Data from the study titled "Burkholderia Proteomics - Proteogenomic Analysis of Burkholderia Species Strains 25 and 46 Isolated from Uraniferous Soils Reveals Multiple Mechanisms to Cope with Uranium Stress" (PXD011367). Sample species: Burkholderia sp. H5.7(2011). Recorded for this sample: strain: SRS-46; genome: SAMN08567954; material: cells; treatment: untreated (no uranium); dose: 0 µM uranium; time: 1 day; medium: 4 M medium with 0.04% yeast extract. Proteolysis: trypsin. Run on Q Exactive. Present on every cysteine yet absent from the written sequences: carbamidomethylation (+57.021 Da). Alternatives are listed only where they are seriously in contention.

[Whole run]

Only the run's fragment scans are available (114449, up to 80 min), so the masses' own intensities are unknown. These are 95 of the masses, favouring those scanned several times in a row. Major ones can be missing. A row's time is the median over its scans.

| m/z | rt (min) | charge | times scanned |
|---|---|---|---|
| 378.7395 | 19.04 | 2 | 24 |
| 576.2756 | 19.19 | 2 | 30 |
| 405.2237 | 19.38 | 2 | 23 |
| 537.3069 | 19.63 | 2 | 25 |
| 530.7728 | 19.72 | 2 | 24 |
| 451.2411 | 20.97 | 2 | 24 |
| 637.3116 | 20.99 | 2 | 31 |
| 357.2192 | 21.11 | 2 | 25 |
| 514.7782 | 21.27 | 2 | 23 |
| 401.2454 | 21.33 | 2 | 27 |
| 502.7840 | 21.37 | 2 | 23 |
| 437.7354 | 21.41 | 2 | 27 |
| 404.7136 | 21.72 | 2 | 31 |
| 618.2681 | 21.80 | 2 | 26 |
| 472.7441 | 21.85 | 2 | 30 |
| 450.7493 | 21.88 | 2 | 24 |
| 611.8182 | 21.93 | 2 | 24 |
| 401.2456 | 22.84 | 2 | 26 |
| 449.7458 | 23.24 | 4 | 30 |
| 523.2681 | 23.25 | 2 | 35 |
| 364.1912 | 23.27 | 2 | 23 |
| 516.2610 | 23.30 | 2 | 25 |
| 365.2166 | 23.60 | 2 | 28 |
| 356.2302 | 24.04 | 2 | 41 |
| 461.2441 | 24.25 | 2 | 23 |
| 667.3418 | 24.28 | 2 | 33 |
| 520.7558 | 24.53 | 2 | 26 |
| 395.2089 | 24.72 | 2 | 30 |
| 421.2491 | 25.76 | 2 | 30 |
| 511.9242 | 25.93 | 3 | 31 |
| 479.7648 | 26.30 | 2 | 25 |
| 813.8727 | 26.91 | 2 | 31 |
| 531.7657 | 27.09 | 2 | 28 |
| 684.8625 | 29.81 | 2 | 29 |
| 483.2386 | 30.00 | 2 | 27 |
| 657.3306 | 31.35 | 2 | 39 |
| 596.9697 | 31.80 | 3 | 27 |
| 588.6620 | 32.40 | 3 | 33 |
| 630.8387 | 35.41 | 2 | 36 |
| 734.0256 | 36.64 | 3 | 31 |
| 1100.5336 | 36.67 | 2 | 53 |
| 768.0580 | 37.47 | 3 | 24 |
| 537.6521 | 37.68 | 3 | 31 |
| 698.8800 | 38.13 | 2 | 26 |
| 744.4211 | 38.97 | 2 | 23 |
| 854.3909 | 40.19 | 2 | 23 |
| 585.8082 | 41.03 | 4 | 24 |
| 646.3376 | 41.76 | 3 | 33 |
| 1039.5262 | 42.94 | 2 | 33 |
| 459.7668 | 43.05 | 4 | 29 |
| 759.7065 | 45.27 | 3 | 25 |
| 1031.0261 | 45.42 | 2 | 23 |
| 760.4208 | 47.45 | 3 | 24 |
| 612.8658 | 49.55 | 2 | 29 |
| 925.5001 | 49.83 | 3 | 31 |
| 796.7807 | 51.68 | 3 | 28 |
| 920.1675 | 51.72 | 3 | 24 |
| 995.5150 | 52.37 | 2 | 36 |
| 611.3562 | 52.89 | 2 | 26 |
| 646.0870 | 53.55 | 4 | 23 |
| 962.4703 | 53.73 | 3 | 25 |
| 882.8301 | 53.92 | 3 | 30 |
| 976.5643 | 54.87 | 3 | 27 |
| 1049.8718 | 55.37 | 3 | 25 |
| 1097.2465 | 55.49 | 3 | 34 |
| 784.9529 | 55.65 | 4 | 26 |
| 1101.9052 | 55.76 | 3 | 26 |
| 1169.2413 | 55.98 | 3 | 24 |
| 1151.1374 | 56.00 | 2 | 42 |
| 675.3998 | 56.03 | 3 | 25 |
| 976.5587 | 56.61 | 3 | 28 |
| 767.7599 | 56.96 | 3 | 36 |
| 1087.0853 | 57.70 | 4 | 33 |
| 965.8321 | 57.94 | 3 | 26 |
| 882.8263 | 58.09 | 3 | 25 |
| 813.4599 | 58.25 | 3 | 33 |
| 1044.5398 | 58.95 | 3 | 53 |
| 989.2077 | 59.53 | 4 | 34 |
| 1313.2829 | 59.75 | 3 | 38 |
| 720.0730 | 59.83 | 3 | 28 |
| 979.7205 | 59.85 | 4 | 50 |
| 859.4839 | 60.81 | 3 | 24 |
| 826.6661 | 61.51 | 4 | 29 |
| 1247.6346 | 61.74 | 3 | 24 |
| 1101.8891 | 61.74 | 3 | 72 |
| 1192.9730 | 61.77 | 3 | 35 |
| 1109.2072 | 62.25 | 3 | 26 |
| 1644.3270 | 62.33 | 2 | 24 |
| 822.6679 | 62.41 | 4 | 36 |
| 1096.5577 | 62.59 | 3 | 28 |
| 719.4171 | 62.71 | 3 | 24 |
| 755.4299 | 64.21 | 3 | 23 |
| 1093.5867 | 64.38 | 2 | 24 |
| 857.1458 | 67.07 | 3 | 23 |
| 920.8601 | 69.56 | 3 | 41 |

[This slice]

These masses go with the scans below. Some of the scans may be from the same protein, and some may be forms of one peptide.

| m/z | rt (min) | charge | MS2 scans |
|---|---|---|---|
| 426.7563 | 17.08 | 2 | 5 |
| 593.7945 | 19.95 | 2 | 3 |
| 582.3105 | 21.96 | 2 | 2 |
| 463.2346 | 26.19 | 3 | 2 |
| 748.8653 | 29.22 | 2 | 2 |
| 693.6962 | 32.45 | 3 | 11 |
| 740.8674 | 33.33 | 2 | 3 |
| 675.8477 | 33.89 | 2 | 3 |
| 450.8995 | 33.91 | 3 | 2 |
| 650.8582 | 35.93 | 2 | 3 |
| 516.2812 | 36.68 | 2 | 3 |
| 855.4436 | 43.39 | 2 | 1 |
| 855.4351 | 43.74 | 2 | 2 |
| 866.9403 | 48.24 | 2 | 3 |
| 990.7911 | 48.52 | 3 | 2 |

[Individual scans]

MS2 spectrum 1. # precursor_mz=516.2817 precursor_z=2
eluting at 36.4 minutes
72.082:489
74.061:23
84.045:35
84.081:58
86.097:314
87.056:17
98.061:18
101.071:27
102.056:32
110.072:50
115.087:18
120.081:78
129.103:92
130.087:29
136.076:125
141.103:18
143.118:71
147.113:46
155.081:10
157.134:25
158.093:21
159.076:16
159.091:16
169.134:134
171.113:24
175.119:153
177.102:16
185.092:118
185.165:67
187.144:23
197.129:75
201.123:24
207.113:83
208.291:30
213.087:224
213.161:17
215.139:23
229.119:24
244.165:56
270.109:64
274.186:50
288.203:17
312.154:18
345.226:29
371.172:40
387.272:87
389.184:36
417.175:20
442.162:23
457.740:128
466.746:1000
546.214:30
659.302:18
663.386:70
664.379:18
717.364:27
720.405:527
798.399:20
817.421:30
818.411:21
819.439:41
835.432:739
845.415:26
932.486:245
Assignments: 175.119 [y1 +R], 274.186 [y2 +V], 387.272 [y3 +I], 663.386 [y5 +FE], 720.405 [y6 +G], 835.432 [y7 +D], 932.486 [y8 +P], 466.746 [y8^2+], 197.129 [b2 +VP], 312.154 [b3 +D], 158.093 [y1-NH3], 817.421 [y7-H2O], 818.411 [y7-NH3], 457.740 [y8-H2O^2+], 169.134 [a2], 185.092 [internal PD-CO], 185.165 [internal IV-CO], 213.087 [internal PD], 213.161 [internal IV], 270.109 [internal PDG], 417.175 [internal PDGF], 659.302 [internal PDGFEI], 72.082 [V immonium], 84.045 [E-H2O immonium], 86.097 [L/I immonium], 102.056 [E immonium], 120.081 [F immonium]
Suggested sequence: VPDGFEIVR, probability 99%
Protein: Chaperone SurA (surA, A0ABD6Q915, Burkholderia ubonensis)

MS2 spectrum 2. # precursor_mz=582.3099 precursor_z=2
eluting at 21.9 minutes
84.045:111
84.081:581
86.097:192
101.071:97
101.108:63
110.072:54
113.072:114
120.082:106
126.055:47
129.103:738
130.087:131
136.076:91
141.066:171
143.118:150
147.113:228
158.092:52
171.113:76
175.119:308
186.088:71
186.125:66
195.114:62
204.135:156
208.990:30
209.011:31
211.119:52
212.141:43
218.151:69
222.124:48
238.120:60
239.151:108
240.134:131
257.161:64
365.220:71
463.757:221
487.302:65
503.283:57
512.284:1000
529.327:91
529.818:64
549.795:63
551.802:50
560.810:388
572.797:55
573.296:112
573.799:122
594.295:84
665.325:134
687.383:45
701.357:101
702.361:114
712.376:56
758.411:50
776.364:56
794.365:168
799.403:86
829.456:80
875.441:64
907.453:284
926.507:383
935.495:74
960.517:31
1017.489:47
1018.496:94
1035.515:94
Assignments: no ion series assigned
Suggested sequence: no peptide assigned

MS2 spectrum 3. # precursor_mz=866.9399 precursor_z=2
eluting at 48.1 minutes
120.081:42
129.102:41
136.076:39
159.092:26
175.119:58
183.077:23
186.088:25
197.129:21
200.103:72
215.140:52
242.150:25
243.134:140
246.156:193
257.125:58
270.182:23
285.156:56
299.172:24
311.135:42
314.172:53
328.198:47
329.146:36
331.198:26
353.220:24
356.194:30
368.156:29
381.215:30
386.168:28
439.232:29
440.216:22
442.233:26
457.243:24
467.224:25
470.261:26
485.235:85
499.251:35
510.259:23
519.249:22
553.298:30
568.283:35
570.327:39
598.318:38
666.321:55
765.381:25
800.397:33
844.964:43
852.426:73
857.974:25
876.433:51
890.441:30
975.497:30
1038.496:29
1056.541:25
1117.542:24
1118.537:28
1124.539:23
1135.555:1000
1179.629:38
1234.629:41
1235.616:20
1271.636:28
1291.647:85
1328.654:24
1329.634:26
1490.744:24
Assignments: 175.119 [y1 +R], 246.156 [y2 +A], 519.249 [y5 +TGD], 666.321 [y6 +F], 765.381 [y7 +V], 852.426 [y8 +S], 1038.496 [y9 +W], 1135.555 [y10 +P], 568.283 [y10^2+], 1234.629 [y11 +V], 1291.647 [y12 +G], 1490.744 [y14 +AQ], 243.134 [b2 +IE], 314.172 [b3 +A], 442.233 [b4 +Q], 499.251 [b5 +G], 598.318 [b6 +V], 1117.542 [y10-H2O], 1118.537 [y10-NH3], 215.140 [a2], 570.327 [a6], 186.088 [internal QG], 197.129 [internal VP], 200.103 [internal AQ], 257.125 [internal AQG], 285.156 [internal QGV], 311.135 [internal EAQ-H2O], 329.146 [internal EAQ], 356.194 [internal AQGV], 386.168 [internal EAQG], 120.081 [F immonium], 159.092 [W immonium]
Suggested sequence: IEAQGVPWSVFTGDAR, probability 99%
Protein: Chaperone SurA (surA, A0ABD6Q915, Burkholderia ubonensis)

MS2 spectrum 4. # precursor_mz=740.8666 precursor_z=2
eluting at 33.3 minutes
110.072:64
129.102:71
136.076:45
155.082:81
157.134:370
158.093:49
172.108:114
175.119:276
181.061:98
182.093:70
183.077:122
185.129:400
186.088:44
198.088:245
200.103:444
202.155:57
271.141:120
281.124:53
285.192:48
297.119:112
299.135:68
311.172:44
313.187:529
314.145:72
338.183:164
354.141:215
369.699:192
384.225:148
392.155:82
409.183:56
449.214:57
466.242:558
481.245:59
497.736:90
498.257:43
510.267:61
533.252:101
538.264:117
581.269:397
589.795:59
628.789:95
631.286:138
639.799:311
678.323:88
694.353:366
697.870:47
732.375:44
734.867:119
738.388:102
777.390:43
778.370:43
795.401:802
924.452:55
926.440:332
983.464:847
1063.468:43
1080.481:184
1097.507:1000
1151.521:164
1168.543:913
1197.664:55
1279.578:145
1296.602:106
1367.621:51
Assignments: 175.119 [y1 +R], 338.183 [y2 +Y], 466.242 [y3 +Q], 581.269 [y4 +D], 694.353 [y5 +L], 795.401 [y6 +T], 926.440 [y7 +M], 983.464 [y8 +G], 1097.507 [y9 +N], 1168.543 [y10 +A], 1296.602 [y11 +Q], 185.129 [b2 +LA], 313.187 [b3 +Q], 384.225 [b4 +A], 158.093 [y1-NH3], 449.214 [y3-NH3], 777.390 [y6-H2O], 778.370 [y6-NH3], 1080.481 [y9-NH3], 1151.521 [y10-NH3], 1279.578 [y11-NH3], 639.799 [y11-H2O^2+], 481.245 [b5-NH3], 538.264 [b6-NH3], 157.134 [a2], 285.192 [a3], 172.108 [internal AQ-CO], 186.088 [internal AN], 200.103 [internal AQ], 271.141 [internal AQA], 314.145 [internal QAN], 136.076 [Y immonium]
Suggested sequence: LAQANGMTLDQYR, probability 99%
Protein: Chaperone SurA (surA, A0ABD6Q915, Burkholderia ubonensis)

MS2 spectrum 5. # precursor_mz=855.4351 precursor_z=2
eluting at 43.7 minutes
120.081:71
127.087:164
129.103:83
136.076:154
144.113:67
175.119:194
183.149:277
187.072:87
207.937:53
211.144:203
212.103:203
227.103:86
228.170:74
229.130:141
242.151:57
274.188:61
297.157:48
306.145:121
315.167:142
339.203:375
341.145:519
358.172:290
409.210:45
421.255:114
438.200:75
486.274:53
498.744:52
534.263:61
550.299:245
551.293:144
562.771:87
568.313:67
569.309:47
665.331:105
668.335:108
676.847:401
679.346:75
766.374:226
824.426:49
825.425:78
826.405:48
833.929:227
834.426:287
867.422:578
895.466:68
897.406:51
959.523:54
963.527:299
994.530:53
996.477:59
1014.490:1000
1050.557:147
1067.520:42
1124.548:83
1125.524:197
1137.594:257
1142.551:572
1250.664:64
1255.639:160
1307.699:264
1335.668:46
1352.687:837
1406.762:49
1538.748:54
Assignments: 175.119 [y1 +R], 824.426 [y7], 895.466 [y8 +A], 994.530 [y9 +V], 136.076 [Y immonium]
Suggested sequence: ITVSDAEVASYIASQR, probability 90%
Protein: Chaperone SurA (surA, A0ABD6Q915, Burkholderia ubonensis)

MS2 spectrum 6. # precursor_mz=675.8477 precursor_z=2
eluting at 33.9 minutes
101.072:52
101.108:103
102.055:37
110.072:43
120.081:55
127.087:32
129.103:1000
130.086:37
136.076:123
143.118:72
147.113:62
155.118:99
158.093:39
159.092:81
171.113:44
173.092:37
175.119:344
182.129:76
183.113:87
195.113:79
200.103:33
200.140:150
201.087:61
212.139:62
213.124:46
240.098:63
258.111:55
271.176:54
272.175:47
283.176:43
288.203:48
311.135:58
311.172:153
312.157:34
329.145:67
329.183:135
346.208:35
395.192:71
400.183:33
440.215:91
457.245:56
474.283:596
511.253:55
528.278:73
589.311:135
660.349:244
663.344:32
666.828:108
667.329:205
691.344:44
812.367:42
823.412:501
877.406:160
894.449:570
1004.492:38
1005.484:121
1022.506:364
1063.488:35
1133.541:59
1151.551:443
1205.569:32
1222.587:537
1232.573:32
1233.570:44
Assignments: 175.119 [y1 +R], 288.203 [y2 +L], 474.283 [y3 +W], 589.311 [y4 +D], 660.349 [y5 +A], 823.412 [y6 +Y], 894.449 [y7 +A], 1022.506 [y8 +Q], 1151.551 [y9 +E], 1222.587 [y10 +A], 200.140 [b2 +KA], 329.183 [b3 +E], 457.245 [b4 +Q], 528.278 [b5 +A], 691.344 [b6 +Y], 877.406 [b8 +AD], 1063.488 [b9 +W], 158.093 [y1-NH3], 271.176 [y2-NH3], 1004.492 [y8-H2O], 1005.484 [y8-NH3], 1133.541 [y9-H2O], 1205.569 [y10-NH3], 182.129 [b2-H2O], 183.113 [b2-NH3], 311.172 [b3-H2O], 312.157 [b3-NH3], 440.215 [b4-NH3], 511.253 [b5-NH3], 101.108 [a1], 663.344 [a6], 667.329 [precursor-NH3^2+], 173.092 [internal AE-CO], 200.103 [internal QA], 201.087 [internal AE], 240.098 [internal EQ-H2O], 258.111 [internal EQ], 311.135 [internal AEQ-H2O], 329.145 [internal AEQ], 400.183 [internal AEQA], 101.072 [Q immonium], 102.055 [E immonium], 136.076 [Y immonium], 159.092 [W immonium]
Suggested sequence: KAEQAYADWLR, probability 99%
Protein: Chaperone SurA (surA, A0ABD6Q915, Burkholderia ubonensis)

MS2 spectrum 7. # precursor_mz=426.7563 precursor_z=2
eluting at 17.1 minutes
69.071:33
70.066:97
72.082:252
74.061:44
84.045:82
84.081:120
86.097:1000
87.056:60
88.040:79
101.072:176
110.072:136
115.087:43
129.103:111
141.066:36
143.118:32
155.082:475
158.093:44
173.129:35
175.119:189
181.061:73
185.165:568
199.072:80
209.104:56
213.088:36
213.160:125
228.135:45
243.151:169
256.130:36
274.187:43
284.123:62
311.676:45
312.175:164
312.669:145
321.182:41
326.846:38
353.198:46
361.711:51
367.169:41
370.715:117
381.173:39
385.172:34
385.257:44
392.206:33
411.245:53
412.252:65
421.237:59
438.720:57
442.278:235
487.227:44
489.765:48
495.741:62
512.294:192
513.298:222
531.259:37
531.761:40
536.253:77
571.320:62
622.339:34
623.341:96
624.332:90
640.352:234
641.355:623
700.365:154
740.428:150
Assignments: 175.119 [y1 +R], 274.187 [y2 +V], 411.245 [y3 +H], 512.294 [y4 +T], 640.352 [y5 +Q], 213.160 [b2 +IV], 158.093 [y1-NH3], 622.339 [y5-H2O], 311.676 [y5-H2O^2+], 185.165 [a2], 367.169 [internal QTH], 72.082 [V immonium], 74.061 [T immonium], 84.045 [Q-NH3 immonium], 86.097 [L/I immonium], 101.072 [Q immonium], 110.072 [H immonium]
Suggested sequence: IVQTHVR, probability 95%
Protein: Chaperone SurA (surA, A0ABD6Q915, Burkholderia ubonensis)

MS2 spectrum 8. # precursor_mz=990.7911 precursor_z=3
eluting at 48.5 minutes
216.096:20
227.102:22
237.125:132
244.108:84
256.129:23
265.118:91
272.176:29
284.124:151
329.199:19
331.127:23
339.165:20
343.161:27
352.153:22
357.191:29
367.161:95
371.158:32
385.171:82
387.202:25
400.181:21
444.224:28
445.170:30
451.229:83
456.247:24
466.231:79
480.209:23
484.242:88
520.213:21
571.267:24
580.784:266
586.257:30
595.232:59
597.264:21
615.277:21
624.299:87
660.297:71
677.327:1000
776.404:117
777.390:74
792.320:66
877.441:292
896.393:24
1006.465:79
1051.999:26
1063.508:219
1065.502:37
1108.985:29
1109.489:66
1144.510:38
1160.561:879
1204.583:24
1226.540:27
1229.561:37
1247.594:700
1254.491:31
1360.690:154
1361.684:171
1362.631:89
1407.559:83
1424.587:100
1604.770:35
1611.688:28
Assignments: 451.229 [y3 +FER], 677.327 [y5 +PE], 339.165 [y5^2+], 776.404 [y6 +V], 877.441 [y7 +T], 1063.508 [y9 +GE], 1160.561 [y10 +P], 580.784 [y10^2+], 1247.594 [y11 +S], 624.299 [y11^2+], 1360.690 [y12 +I], 265.118 [b2 +TY], 352.153 [b3 +S], 480.209 [b4 +Q], 595.232 [b5 +D], 1254.491 [b13], 1424.587 [b15 +LG], 660.297 [y5-NH3], 792.320 [b8-H2O], 1407.559 [b15-NH3], 237.125 [a2], 227.102 [internal PE], 244.108 [internal GW], 284.124 [internal PGE], 331.127 [internal SQD], 343.161 [internal GGDL], 357.191 [internal LGW], 371.158 [internal SPGE], 385.171 [internal PGET], 387.202 [internal WIS], 444.224 [internal GWIS], 484.242 [internal PGETV], 1361.684 [y12 13C]
Suggested sequence: TYSQDGSASQGGDLGWISPGETVPEFER, probability 99%
Protein: Chaperone SurA (surA, A0ABD6Q915, Burkholderia ubonensis)

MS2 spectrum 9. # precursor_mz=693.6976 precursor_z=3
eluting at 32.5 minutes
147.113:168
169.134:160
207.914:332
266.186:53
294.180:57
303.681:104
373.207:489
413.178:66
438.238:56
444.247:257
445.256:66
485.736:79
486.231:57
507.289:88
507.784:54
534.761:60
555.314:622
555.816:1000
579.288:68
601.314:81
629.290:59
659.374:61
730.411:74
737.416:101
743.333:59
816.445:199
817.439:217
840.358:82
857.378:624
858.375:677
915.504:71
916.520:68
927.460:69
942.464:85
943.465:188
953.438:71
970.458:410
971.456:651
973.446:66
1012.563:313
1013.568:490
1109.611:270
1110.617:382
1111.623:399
Assignments: no ion series assigned
Suggested sequence: not identified

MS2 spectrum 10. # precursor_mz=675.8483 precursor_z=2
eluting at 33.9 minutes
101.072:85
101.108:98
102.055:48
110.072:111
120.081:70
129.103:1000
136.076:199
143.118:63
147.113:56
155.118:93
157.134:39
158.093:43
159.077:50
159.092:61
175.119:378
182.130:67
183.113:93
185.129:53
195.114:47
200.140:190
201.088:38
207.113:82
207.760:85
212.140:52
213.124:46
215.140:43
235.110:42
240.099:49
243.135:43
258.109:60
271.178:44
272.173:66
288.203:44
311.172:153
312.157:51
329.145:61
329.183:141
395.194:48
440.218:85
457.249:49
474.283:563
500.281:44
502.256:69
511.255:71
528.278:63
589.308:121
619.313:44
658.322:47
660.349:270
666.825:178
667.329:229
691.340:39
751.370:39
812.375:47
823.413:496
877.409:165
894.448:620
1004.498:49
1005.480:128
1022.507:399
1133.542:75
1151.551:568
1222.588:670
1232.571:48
Same precursor as scan 6 and at about the same time. The peaks in common include scan 6's y3, y4, y5, y6, y7, y8, y9 and y10.
Assignments: 175.119 [y1 +R], 288.203 [y2 +L], 474.283 [y3 +W], 589.308 [y4 +D], 660.349 [y5 +A], 823.413 [y6 +Y], 894.448 [y7 +A], 1022.507 [y8 +Q], 1151.551 [y9 +E], 1222.588 [y10 +A], 200.140 [b2 +KA], 329.183 [b3 +E], 528.278 [b5 +QA], 691.340 [b6 +Y], 877.409 [b8 +AD], 158.093 [y1-NH3], 271.178 [y2-NH3], 1004.498 [y8-H2O], 1005.480 [y8-NH3], 1133.542 [y9-H2O], 182.130 [b2-H2O], 183.113 [b2-NH3], 311.172 [b3-H2O], 312.157 [b3-NH3], 440.218 [b4-NH3], 511.255 [b5-NH3], 101.108 [a1], 500.281 [a5], 667.329 [precursor-NH3^2+], 201.088 [internal AE], 207.113 [internal AY-CO], 235.110 [internal AY], 240.099 [internal EQ-H2O], 258.109 [internal EQ], 329.145 [internal AEQ], 101.072 [Q immonium], 102.055 [E immonium], 136.076 [Y immonium], 159.092 [W immonium]
Suggested sequence: KAEQAYADWLR, probability 99%
Protein: Chaperone SurA (surA, A0ABD6Q915, Burkholderia ubonensis)

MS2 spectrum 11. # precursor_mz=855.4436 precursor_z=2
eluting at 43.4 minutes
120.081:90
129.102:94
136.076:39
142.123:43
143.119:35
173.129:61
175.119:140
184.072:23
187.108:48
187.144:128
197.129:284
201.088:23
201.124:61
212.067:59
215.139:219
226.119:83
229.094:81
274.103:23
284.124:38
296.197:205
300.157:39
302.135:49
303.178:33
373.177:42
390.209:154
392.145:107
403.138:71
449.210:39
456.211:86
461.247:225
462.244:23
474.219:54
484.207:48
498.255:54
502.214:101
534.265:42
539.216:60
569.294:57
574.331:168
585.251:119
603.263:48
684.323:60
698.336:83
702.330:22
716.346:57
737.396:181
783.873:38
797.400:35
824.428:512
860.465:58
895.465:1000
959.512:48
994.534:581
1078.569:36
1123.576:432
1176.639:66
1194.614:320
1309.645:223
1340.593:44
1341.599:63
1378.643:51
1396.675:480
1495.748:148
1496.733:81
The same precursor as scan 5 and at about the same time. Recurring here: scan 5's y1, y7, y8 and y9.
Assignments: 175.119 [y1 +R], 303.178 [y2 +Q], 390.209 [y3 +S], 461.247 [y4 +A], 574.331 [y5 +I], 737.396 [y6 +Y], 824.428 [y7 +S], 895.465 [y8 +A], 994.534 [y9 +V], 1123.576 [y10 +E], 1194.614 [y11 +A], 1309.645 [y12 +D], 1396.675 [y13 +S], 1495.748 [y14 +V], 215.139 [b2 +IT], 716.346 [b7], 197.129 [b2-H2O], 296.197 [b3-H2O], 498.255 [b5-H2O], 569.294 [b6-H2O], 698.336 [b7-H2O], 797.400 [b8-H2O], 187.144 [a2], 173.129 [internal TV-CO], 187.108 [internal VS], 201.088 [internal AE], 201.124 [internal TV], 274.103 [internal SDA], 284.124 [internal VSD-H2O], 300.157 [internal AEV], 302.135 [internal VSD], 136.076 [Y immonium]
Suggested sequence: ITVSDAEVASYIASQR, probability 99%
Protein: Chaperone SurA (surA, A0ABD6Q915, Burkholderia ubonensis)

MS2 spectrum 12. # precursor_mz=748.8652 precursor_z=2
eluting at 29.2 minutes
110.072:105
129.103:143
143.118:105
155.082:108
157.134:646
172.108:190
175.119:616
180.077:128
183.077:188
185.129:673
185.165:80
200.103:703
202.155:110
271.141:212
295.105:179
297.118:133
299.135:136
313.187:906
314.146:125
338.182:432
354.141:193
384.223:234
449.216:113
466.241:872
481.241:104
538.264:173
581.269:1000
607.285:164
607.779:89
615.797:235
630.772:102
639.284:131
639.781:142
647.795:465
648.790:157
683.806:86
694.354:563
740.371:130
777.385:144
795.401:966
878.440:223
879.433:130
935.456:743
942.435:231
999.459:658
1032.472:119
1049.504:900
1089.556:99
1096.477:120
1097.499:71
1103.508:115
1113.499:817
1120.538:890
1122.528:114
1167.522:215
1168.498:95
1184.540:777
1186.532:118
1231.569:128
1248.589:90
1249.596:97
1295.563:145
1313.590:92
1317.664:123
Against scan 4, the neutral mass is about 16.00 Da heavier. Recurring here: that scan's b3, b4, y1, y2, y3, y4, y5 and y6. Shifted by that mass: that scan's y7 to 942.435, y8 to 999.459, y9 to 1113.499, y10 to 1184.540.
Assignments: 175.119 [y1 +R], 338.182 [y2 +Y], 466.241 [y3 +Q], 581.269 [y4 +D], 694.354 [y5 +L], 795.401 [y6 +T], 942.435 [y7 +M(ox)], 999.459 [y8 +G], 1113.499 [y9 +N], 1184.540 [y10 +A], 185.129 [b2 +LA], 313.187 [b3 +Q], 384.223 [b4 +A], 449.216 [y3-NH3], 777.385 [y6-H2O], 878.440 [y7-CH4SO], 935.456 [y8-CH4SO], 1049.504 [y9-CH4SO], 1096.477 [y9-NH3], 1120.538 [y10-CH4SO], 1167.522 [y10-NH3], 1295.563 [y11-NH3], 647.795 [y11-H2O^2+], 683.806 [y12-NH3^2+], 481.241 [b5-NH3], 538.264 [b6-NH3], 157.134 [a2], 172.108 [internal AQ-CO], 200.103 [internal AQ], 271.141 [internal AQA], 314.146 [internal QAN]
Suggested sequence: LAQANGM(ox)TLDQYR, probability 99%
Protein: Chaperone SurA (surA, A0ABD6Q915, Burkholderia ubonensis)

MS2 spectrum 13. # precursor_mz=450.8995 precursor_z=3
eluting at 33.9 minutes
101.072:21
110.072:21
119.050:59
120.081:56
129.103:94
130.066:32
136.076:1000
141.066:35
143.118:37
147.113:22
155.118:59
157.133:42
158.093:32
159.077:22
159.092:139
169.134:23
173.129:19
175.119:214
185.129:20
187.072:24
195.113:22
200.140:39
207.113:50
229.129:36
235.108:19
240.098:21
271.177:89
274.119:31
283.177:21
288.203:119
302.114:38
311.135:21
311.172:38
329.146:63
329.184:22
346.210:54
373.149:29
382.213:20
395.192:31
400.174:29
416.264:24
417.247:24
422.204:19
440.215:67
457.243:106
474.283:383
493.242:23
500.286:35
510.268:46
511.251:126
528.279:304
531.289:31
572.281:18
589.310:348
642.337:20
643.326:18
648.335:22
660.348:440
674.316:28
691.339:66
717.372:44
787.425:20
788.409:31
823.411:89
The same neutral mass as scan 6, at another charge and at about the same time. Shared peaks include that scan's b5, b6, y1, y2, y3, y4, y5 and y6.
Assignments: 175.119 [y1 +R], 288.203 [y2 +L], 474.283 [y3 +W], 589.310 [y4 +D], 660.348 [y5 +A], 823.411 [y6 +Y], 200.140 [b2 +KA], 329.184 [b3 +E], 457.243 [b4 +Q], 528.279 [b5 +A], 691.339 [b6 +Y], 158.093 [y1-NH3], 271.177 [y2-NH3], 229.129 [y3-NH3^2+], 572.281 [y4-NH3], 642.337 [y5-H2O], 643.326 [y5-NH3], 311.172 [b3-H2O], 440.215 [b4-NH3], 510.268 [b5-H2O], 511.251 [b5-NH3], 674.316 [b6-NH3], 500.286 [a5], 159.077 [internal AD-CO], 187.072 [internal AD], 207.113 [internal AY-CO], 235.108 [internal AY], 274.119 [internal DW-CO], 302.114 [internal DW], 311.135 [internal AEQ-H2O], 329.146 [internal AEQ], 373.149 [internal ADW], 101.072 [Q immonium], 136.076 [Y immonium], 159.092 [W immonium]
Suggested sequence: KAEQAYADWLR, probability 99%
Protein: Chaperone SurA (surA, A0ABD6Q915, Burkholderia ubonensis)

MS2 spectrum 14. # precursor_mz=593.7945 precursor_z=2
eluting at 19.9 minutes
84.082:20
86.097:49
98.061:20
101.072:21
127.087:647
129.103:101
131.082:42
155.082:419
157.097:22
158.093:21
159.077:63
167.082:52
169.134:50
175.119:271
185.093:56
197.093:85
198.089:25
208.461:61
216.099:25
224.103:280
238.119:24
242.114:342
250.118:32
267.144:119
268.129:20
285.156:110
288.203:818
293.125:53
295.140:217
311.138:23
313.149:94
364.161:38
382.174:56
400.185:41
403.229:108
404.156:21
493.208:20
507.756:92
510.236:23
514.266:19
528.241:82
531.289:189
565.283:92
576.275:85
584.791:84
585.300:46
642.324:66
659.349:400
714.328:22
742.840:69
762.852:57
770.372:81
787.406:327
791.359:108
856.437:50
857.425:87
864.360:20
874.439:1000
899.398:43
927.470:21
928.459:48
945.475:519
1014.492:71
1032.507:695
Assignments: 175.119 [y1 +R], 288.203 [y2 +L], 403.229 [y3 +D], 531.289 [y4 +Q], 659.349 [y5 +Q], 787.406 [y6 +Q], 874.439 [y7 +S], 945.475 [y8 +A], 1032.507 [y9 +S], 565.283 [y10^2+ +P], 155.082 [b2 +GP], 242.114 [b3 +S], 313.149 [b4 +A], 400.185 [b5 +S], 528.241 [b6 +Q], 158.093 [y1-NH3], 514.266 [y4-NH3], 642.324 [y5-NH3], 927.470 [y8-H2O], 1014.492 [y9-H2O], 507.756 [y9-H2O^2+], 224.103 [b3-H2O], 295.140 [b4-H2O], 382.174 [b5-H2O], 510.236 [b6-H2O], 127.087 [a2], 285.156 [a4], 584.791 [precursor-H2O^2+], 131.082 [internal SA-CO], 157.097 [internal PS-CO], 159.077 [internal SA], 167.082 [internal PS-H2O], 185.093 [internal PS], 198.089 [internal SQ-H2O], 216.099 [internal SQ], 86.097 [L/I immonium], 101.072 [Q immonium]
Suggested sequence: GPSASQQQDLR, probability 99%
Protein: Chaperone SurA (surA, A0ABD6Q915, Burkholderia ubonensis)

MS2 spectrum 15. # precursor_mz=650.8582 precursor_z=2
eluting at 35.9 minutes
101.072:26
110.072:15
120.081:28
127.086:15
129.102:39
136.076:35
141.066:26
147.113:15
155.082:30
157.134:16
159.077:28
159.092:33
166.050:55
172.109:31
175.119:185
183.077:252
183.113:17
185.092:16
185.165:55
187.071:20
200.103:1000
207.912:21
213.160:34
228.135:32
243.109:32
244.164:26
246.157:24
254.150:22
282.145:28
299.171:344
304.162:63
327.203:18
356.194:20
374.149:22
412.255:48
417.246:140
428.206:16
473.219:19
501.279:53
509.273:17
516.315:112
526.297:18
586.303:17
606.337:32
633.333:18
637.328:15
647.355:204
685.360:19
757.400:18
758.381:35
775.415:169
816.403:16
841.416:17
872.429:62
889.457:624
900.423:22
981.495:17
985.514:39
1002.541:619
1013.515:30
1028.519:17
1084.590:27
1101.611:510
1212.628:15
Assignments: 175.119 [y1 +R], 304.162 [y2 +E], 417.246 [y3 +L], 516.315 [y4 +V], 647.355 [y5 +M], 775.415 [y6 +Q], 889.457 [y7 +N], 1002.541 [y8 +L], 1101.611 [y9 +V], 200.103 [b2 +AQ], 299.171 [b3 +V], 412.255 [b4 +L], 526.297 [b5 +N], 757.400 [y6-H2O], 758.381 [y6-NH3], 872.429 [y7-NH3], 985.514 [y8-NH3], 1084.590 [y9-NH3], 606.337 [y10-H2O^2+], 183.077 [b2-NH3], 282.145 [b3-NH3], 509.273 [b5-NH3], 637.328 [b6-NH3], 172.109 [a2], 185.165 [internal VL-CO], 213.160 [internal VL], 228.135 [internal QV], 243.109 [internal NQ], 327.203 [internal VLN], 356.194 [internal LNQ], 374.149 [internal NQM], 473.219 [internal NQMV], 101.072 [Q immonium]
Suggested sequence: AQVLNQMVLER, probability 99%
Protein: Chaperone SurA (surA, A0ABD6Q915, Burkholderia ubonensis)

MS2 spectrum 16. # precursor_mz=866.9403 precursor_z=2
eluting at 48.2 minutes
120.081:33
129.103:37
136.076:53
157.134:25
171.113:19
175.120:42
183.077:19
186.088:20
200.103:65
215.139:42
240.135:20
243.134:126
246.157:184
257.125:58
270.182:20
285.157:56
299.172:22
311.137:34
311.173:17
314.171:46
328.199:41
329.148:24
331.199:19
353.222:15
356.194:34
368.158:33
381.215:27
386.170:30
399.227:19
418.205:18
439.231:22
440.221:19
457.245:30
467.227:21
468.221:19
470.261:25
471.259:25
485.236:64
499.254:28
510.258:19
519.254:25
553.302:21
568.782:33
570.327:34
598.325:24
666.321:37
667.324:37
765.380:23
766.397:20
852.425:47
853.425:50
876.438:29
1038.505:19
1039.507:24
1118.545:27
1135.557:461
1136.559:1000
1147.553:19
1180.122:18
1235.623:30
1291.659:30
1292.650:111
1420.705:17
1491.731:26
Same precursor as scan 3 and at about the same time. Recurring here: scan 3's y1, y2, y5, y6, y8, y9, y10 and y12.
Assignments: 175.120 [y1 +R], 246.157 [y2 +A], 418.205 [y4 +GD], 519.254 [y5 +T], 666.321 [y6 +F], 852.425 [y8 +SV], 1038.505 [y9 +W], 1135.557 [y10 +P], 1291.659 [y12 +GV], 243.134 [b2 +IE], 314.171 [b3 +A], 499.254 [b5 +QG], 598.325 [b6 +V], 1118.545 [y10-NH3], 215.139 [a2], 471.259 [a5], 570.327 [a6], 257.125 [internal AQG], 285.157 [internal QGV], 311.137 [internal EAQ-H2O], 329.148 [internal EAQ], 356.194 [internal AQGV], 386.170 [internal EAQG], 120.081 [F immonium], 853.425 [y8 13C], 1039.507 [y9 13C]
Suggested sequence: IEAQGVPWSVFTGDAR, probability 99%
Protein: Chaperone SurA (surA, A0ABD6Q915, Burkholderia ubonensis)

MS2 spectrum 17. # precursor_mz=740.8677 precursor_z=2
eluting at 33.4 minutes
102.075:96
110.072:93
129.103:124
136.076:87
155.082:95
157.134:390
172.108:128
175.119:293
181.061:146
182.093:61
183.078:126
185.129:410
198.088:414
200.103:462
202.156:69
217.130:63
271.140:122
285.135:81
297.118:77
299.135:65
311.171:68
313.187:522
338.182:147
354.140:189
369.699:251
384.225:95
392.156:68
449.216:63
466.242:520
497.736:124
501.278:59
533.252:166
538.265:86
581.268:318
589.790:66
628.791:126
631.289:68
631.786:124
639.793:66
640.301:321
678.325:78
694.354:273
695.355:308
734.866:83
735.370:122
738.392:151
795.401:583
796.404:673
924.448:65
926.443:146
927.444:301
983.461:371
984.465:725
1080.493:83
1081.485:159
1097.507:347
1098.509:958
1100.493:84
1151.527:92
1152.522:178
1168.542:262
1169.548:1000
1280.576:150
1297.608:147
The same precursor as scan 4 and at about the same time. The peaks in common include scan 4's y3, y4, y5, y6, y7, y8, y9 and y10.
Assignments: 175.119 [y1 +R], 338.182 [y2 +Y], 466.242 [y3 +Q], 581.268 [y4 +D], 694.354 [y5 +L], 795.401 [y6 +T], 926.443 [y7 +M], 983.461 [y8 +G], 1097.507 [y9 +N], 1168.542 [y10 +A], 185.129 [b2 +LA], 313.187 [b3 +Q], 384.225 [b4 +A], 449.216 [y3-NH3], 1151.527 [y10-NH3], 639.793 [y11-H2O^2+], 538.265 [b6-NH3], 157.134 [a2], 271.140 [internal AQA], 136.076 [Y immonium]
Suggested sequence: LAQANGMTLDQYR, probability 99%
Protein: Chaperone SurA (surA, A0ABD6Q915, Burkholderia ubonensis)

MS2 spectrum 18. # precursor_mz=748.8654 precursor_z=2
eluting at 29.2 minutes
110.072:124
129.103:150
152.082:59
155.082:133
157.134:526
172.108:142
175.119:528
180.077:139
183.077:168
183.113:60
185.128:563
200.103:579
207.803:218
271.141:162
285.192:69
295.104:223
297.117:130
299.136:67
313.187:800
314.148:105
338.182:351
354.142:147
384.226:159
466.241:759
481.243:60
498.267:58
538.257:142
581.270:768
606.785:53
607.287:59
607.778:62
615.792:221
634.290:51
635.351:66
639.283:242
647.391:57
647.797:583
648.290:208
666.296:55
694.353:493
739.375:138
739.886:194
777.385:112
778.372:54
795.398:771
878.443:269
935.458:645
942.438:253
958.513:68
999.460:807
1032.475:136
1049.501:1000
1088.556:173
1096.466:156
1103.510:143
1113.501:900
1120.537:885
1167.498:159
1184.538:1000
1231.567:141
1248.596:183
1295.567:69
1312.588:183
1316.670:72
Same precursor as scan 12 and at about the same time. The peaks in common include that scan's y3, y4, y5, y6, y7, y8, y9 and y10.
Assignments: 175.119 [y1 +R], 338.182 [y2 +Y], 466.241 [y3 +Q], 581.270 [y4 +D], 694.353 [y5 +L], 795.398 [y6 +T], 942.438 [y7 +M(ox)], 999.460 [y8 +G], 1113.501 [y9 +N], 1184.538 [y10 +A], 1312.588 [y11 +Q], 185.128 [b2 +LA], 313.187 [b3 +Q], 384.226 [b4 +A], 498.267 [b5 +N], 777.385 [y6-H2O], 778.372 [y6-NH3], 878.443 [y7-CH4SO], 935.458 [y8-CH4SO], 1049.501 [y9-CH4SO], 1096.466 [y9-NH3], 1120.537 [y10-CH4SO], 1167.498 [y10-NH3], 1248.596 [y11-CH4SO], 1295.567 [y11-NH3], 647.797 [y11-H2O^2+], 648.290 [y11-NH3^2+], 481.243 [b5-NH3], 538.257 [b6-NH3], 739.375 [b8-CH4SO], 157.134 [a2], 285.192 [a3], 172.108 [internal AQ-CO], 200.103 [internal AQ], 271.141 [internal AQA], 314.148 [internal QAN]
Suggested sequence: LAQANGM(ox)TLDQYR, probability 99%
Protein: Chaperone SurA (surA, A0ABD6Q915, Burkholderia ubonensis)

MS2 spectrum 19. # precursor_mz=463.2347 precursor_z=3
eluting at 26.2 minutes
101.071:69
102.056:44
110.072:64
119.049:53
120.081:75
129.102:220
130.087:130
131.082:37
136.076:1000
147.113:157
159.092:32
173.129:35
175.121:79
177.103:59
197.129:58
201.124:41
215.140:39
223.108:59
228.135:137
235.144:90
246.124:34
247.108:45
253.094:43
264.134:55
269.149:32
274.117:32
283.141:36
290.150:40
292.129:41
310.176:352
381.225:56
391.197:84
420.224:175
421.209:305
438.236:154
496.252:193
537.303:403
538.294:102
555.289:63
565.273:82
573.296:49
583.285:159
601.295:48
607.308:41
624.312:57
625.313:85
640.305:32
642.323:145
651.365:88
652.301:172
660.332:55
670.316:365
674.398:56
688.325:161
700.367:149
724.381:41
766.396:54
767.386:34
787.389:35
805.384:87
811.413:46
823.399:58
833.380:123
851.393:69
Assignments: 147.113 [y1 +K], 310.176 [y2 +Y], 438.236 [y3 +Q], 537.303 [y4 +V], 700.367 [y5 +Y], 601.295 [b5], 688.325 [b6 +S], 851.393 [b7 +Y], 129.102 [y1-H2O], 130.087 [y1-NH3], 420.224 [y3-H2O], 421.209 [y3-NH3], 381.225 [b3-H2O], 496.252 [b4-H2O], 583.285 [b5-H2O], 670.316 [b6-H2O], 833.380 [b7-H2O], 102.056 [a1], 215.140 [a2], 573.296 [a5], 660.332 [a6], 823.399 [a7], 228.135 [internal VQ], 264.134 [internal QY-CO], 292.129 [internal QY], 391.197 [internal YVQ], 101.071 [Q immonium], 136.076 [Y immonium]
Suggested sequence: ELRDSSYVQYK, probability 99%
Protein: a variant or close relative of Chaperone SurA (surA, A0ABD6Q915, Burkholderia ubonensis)

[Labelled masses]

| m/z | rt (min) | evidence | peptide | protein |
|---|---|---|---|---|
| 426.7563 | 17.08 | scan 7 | IVQTHVR | surA |
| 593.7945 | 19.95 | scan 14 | GPSASQQQDLR | surA |
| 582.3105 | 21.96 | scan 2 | unassigned | - |
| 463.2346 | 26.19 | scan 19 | ELRDSSYVQYK | a variant or close relative of surA |
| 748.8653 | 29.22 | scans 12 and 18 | LAQANGM(ox)TLDQYR | surA |
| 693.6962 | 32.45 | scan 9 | unassigned | - |
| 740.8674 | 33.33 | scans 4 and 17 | LAQANGMTLDQYR | surA |
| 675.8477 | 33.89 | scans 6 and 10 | KAEQAYADWLR | surA |
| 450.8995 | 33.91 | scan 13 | KAEQAYADWLR | surA |
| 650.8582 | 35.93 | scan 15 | AQVLNQMVLER | surA |
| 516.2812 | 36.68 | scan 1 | VPDGFEIVR | surA |
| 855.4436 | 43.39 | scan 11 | ITVSDAEVASYIASQR | surA |
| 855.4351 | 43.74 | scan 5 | ITVSDAEVASYIASQR | surA |
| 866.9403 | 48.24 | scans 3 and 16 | IEAQGVPWSVFTGDAR | surA |
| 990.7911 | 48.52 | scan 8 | TYSQDGSASQGGDLGWISPGETVPEFER | surA |

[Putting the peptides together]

- Scans 1, 3, 4, 5, 6, 7, 8, 10, 11, 12, 13, 14, 15, 16, 17, 18 and 19: 10 peptides of Chaperone SurA (surA, A0ABD6Q915, Burkholderia ubonensis) or of its close relatives.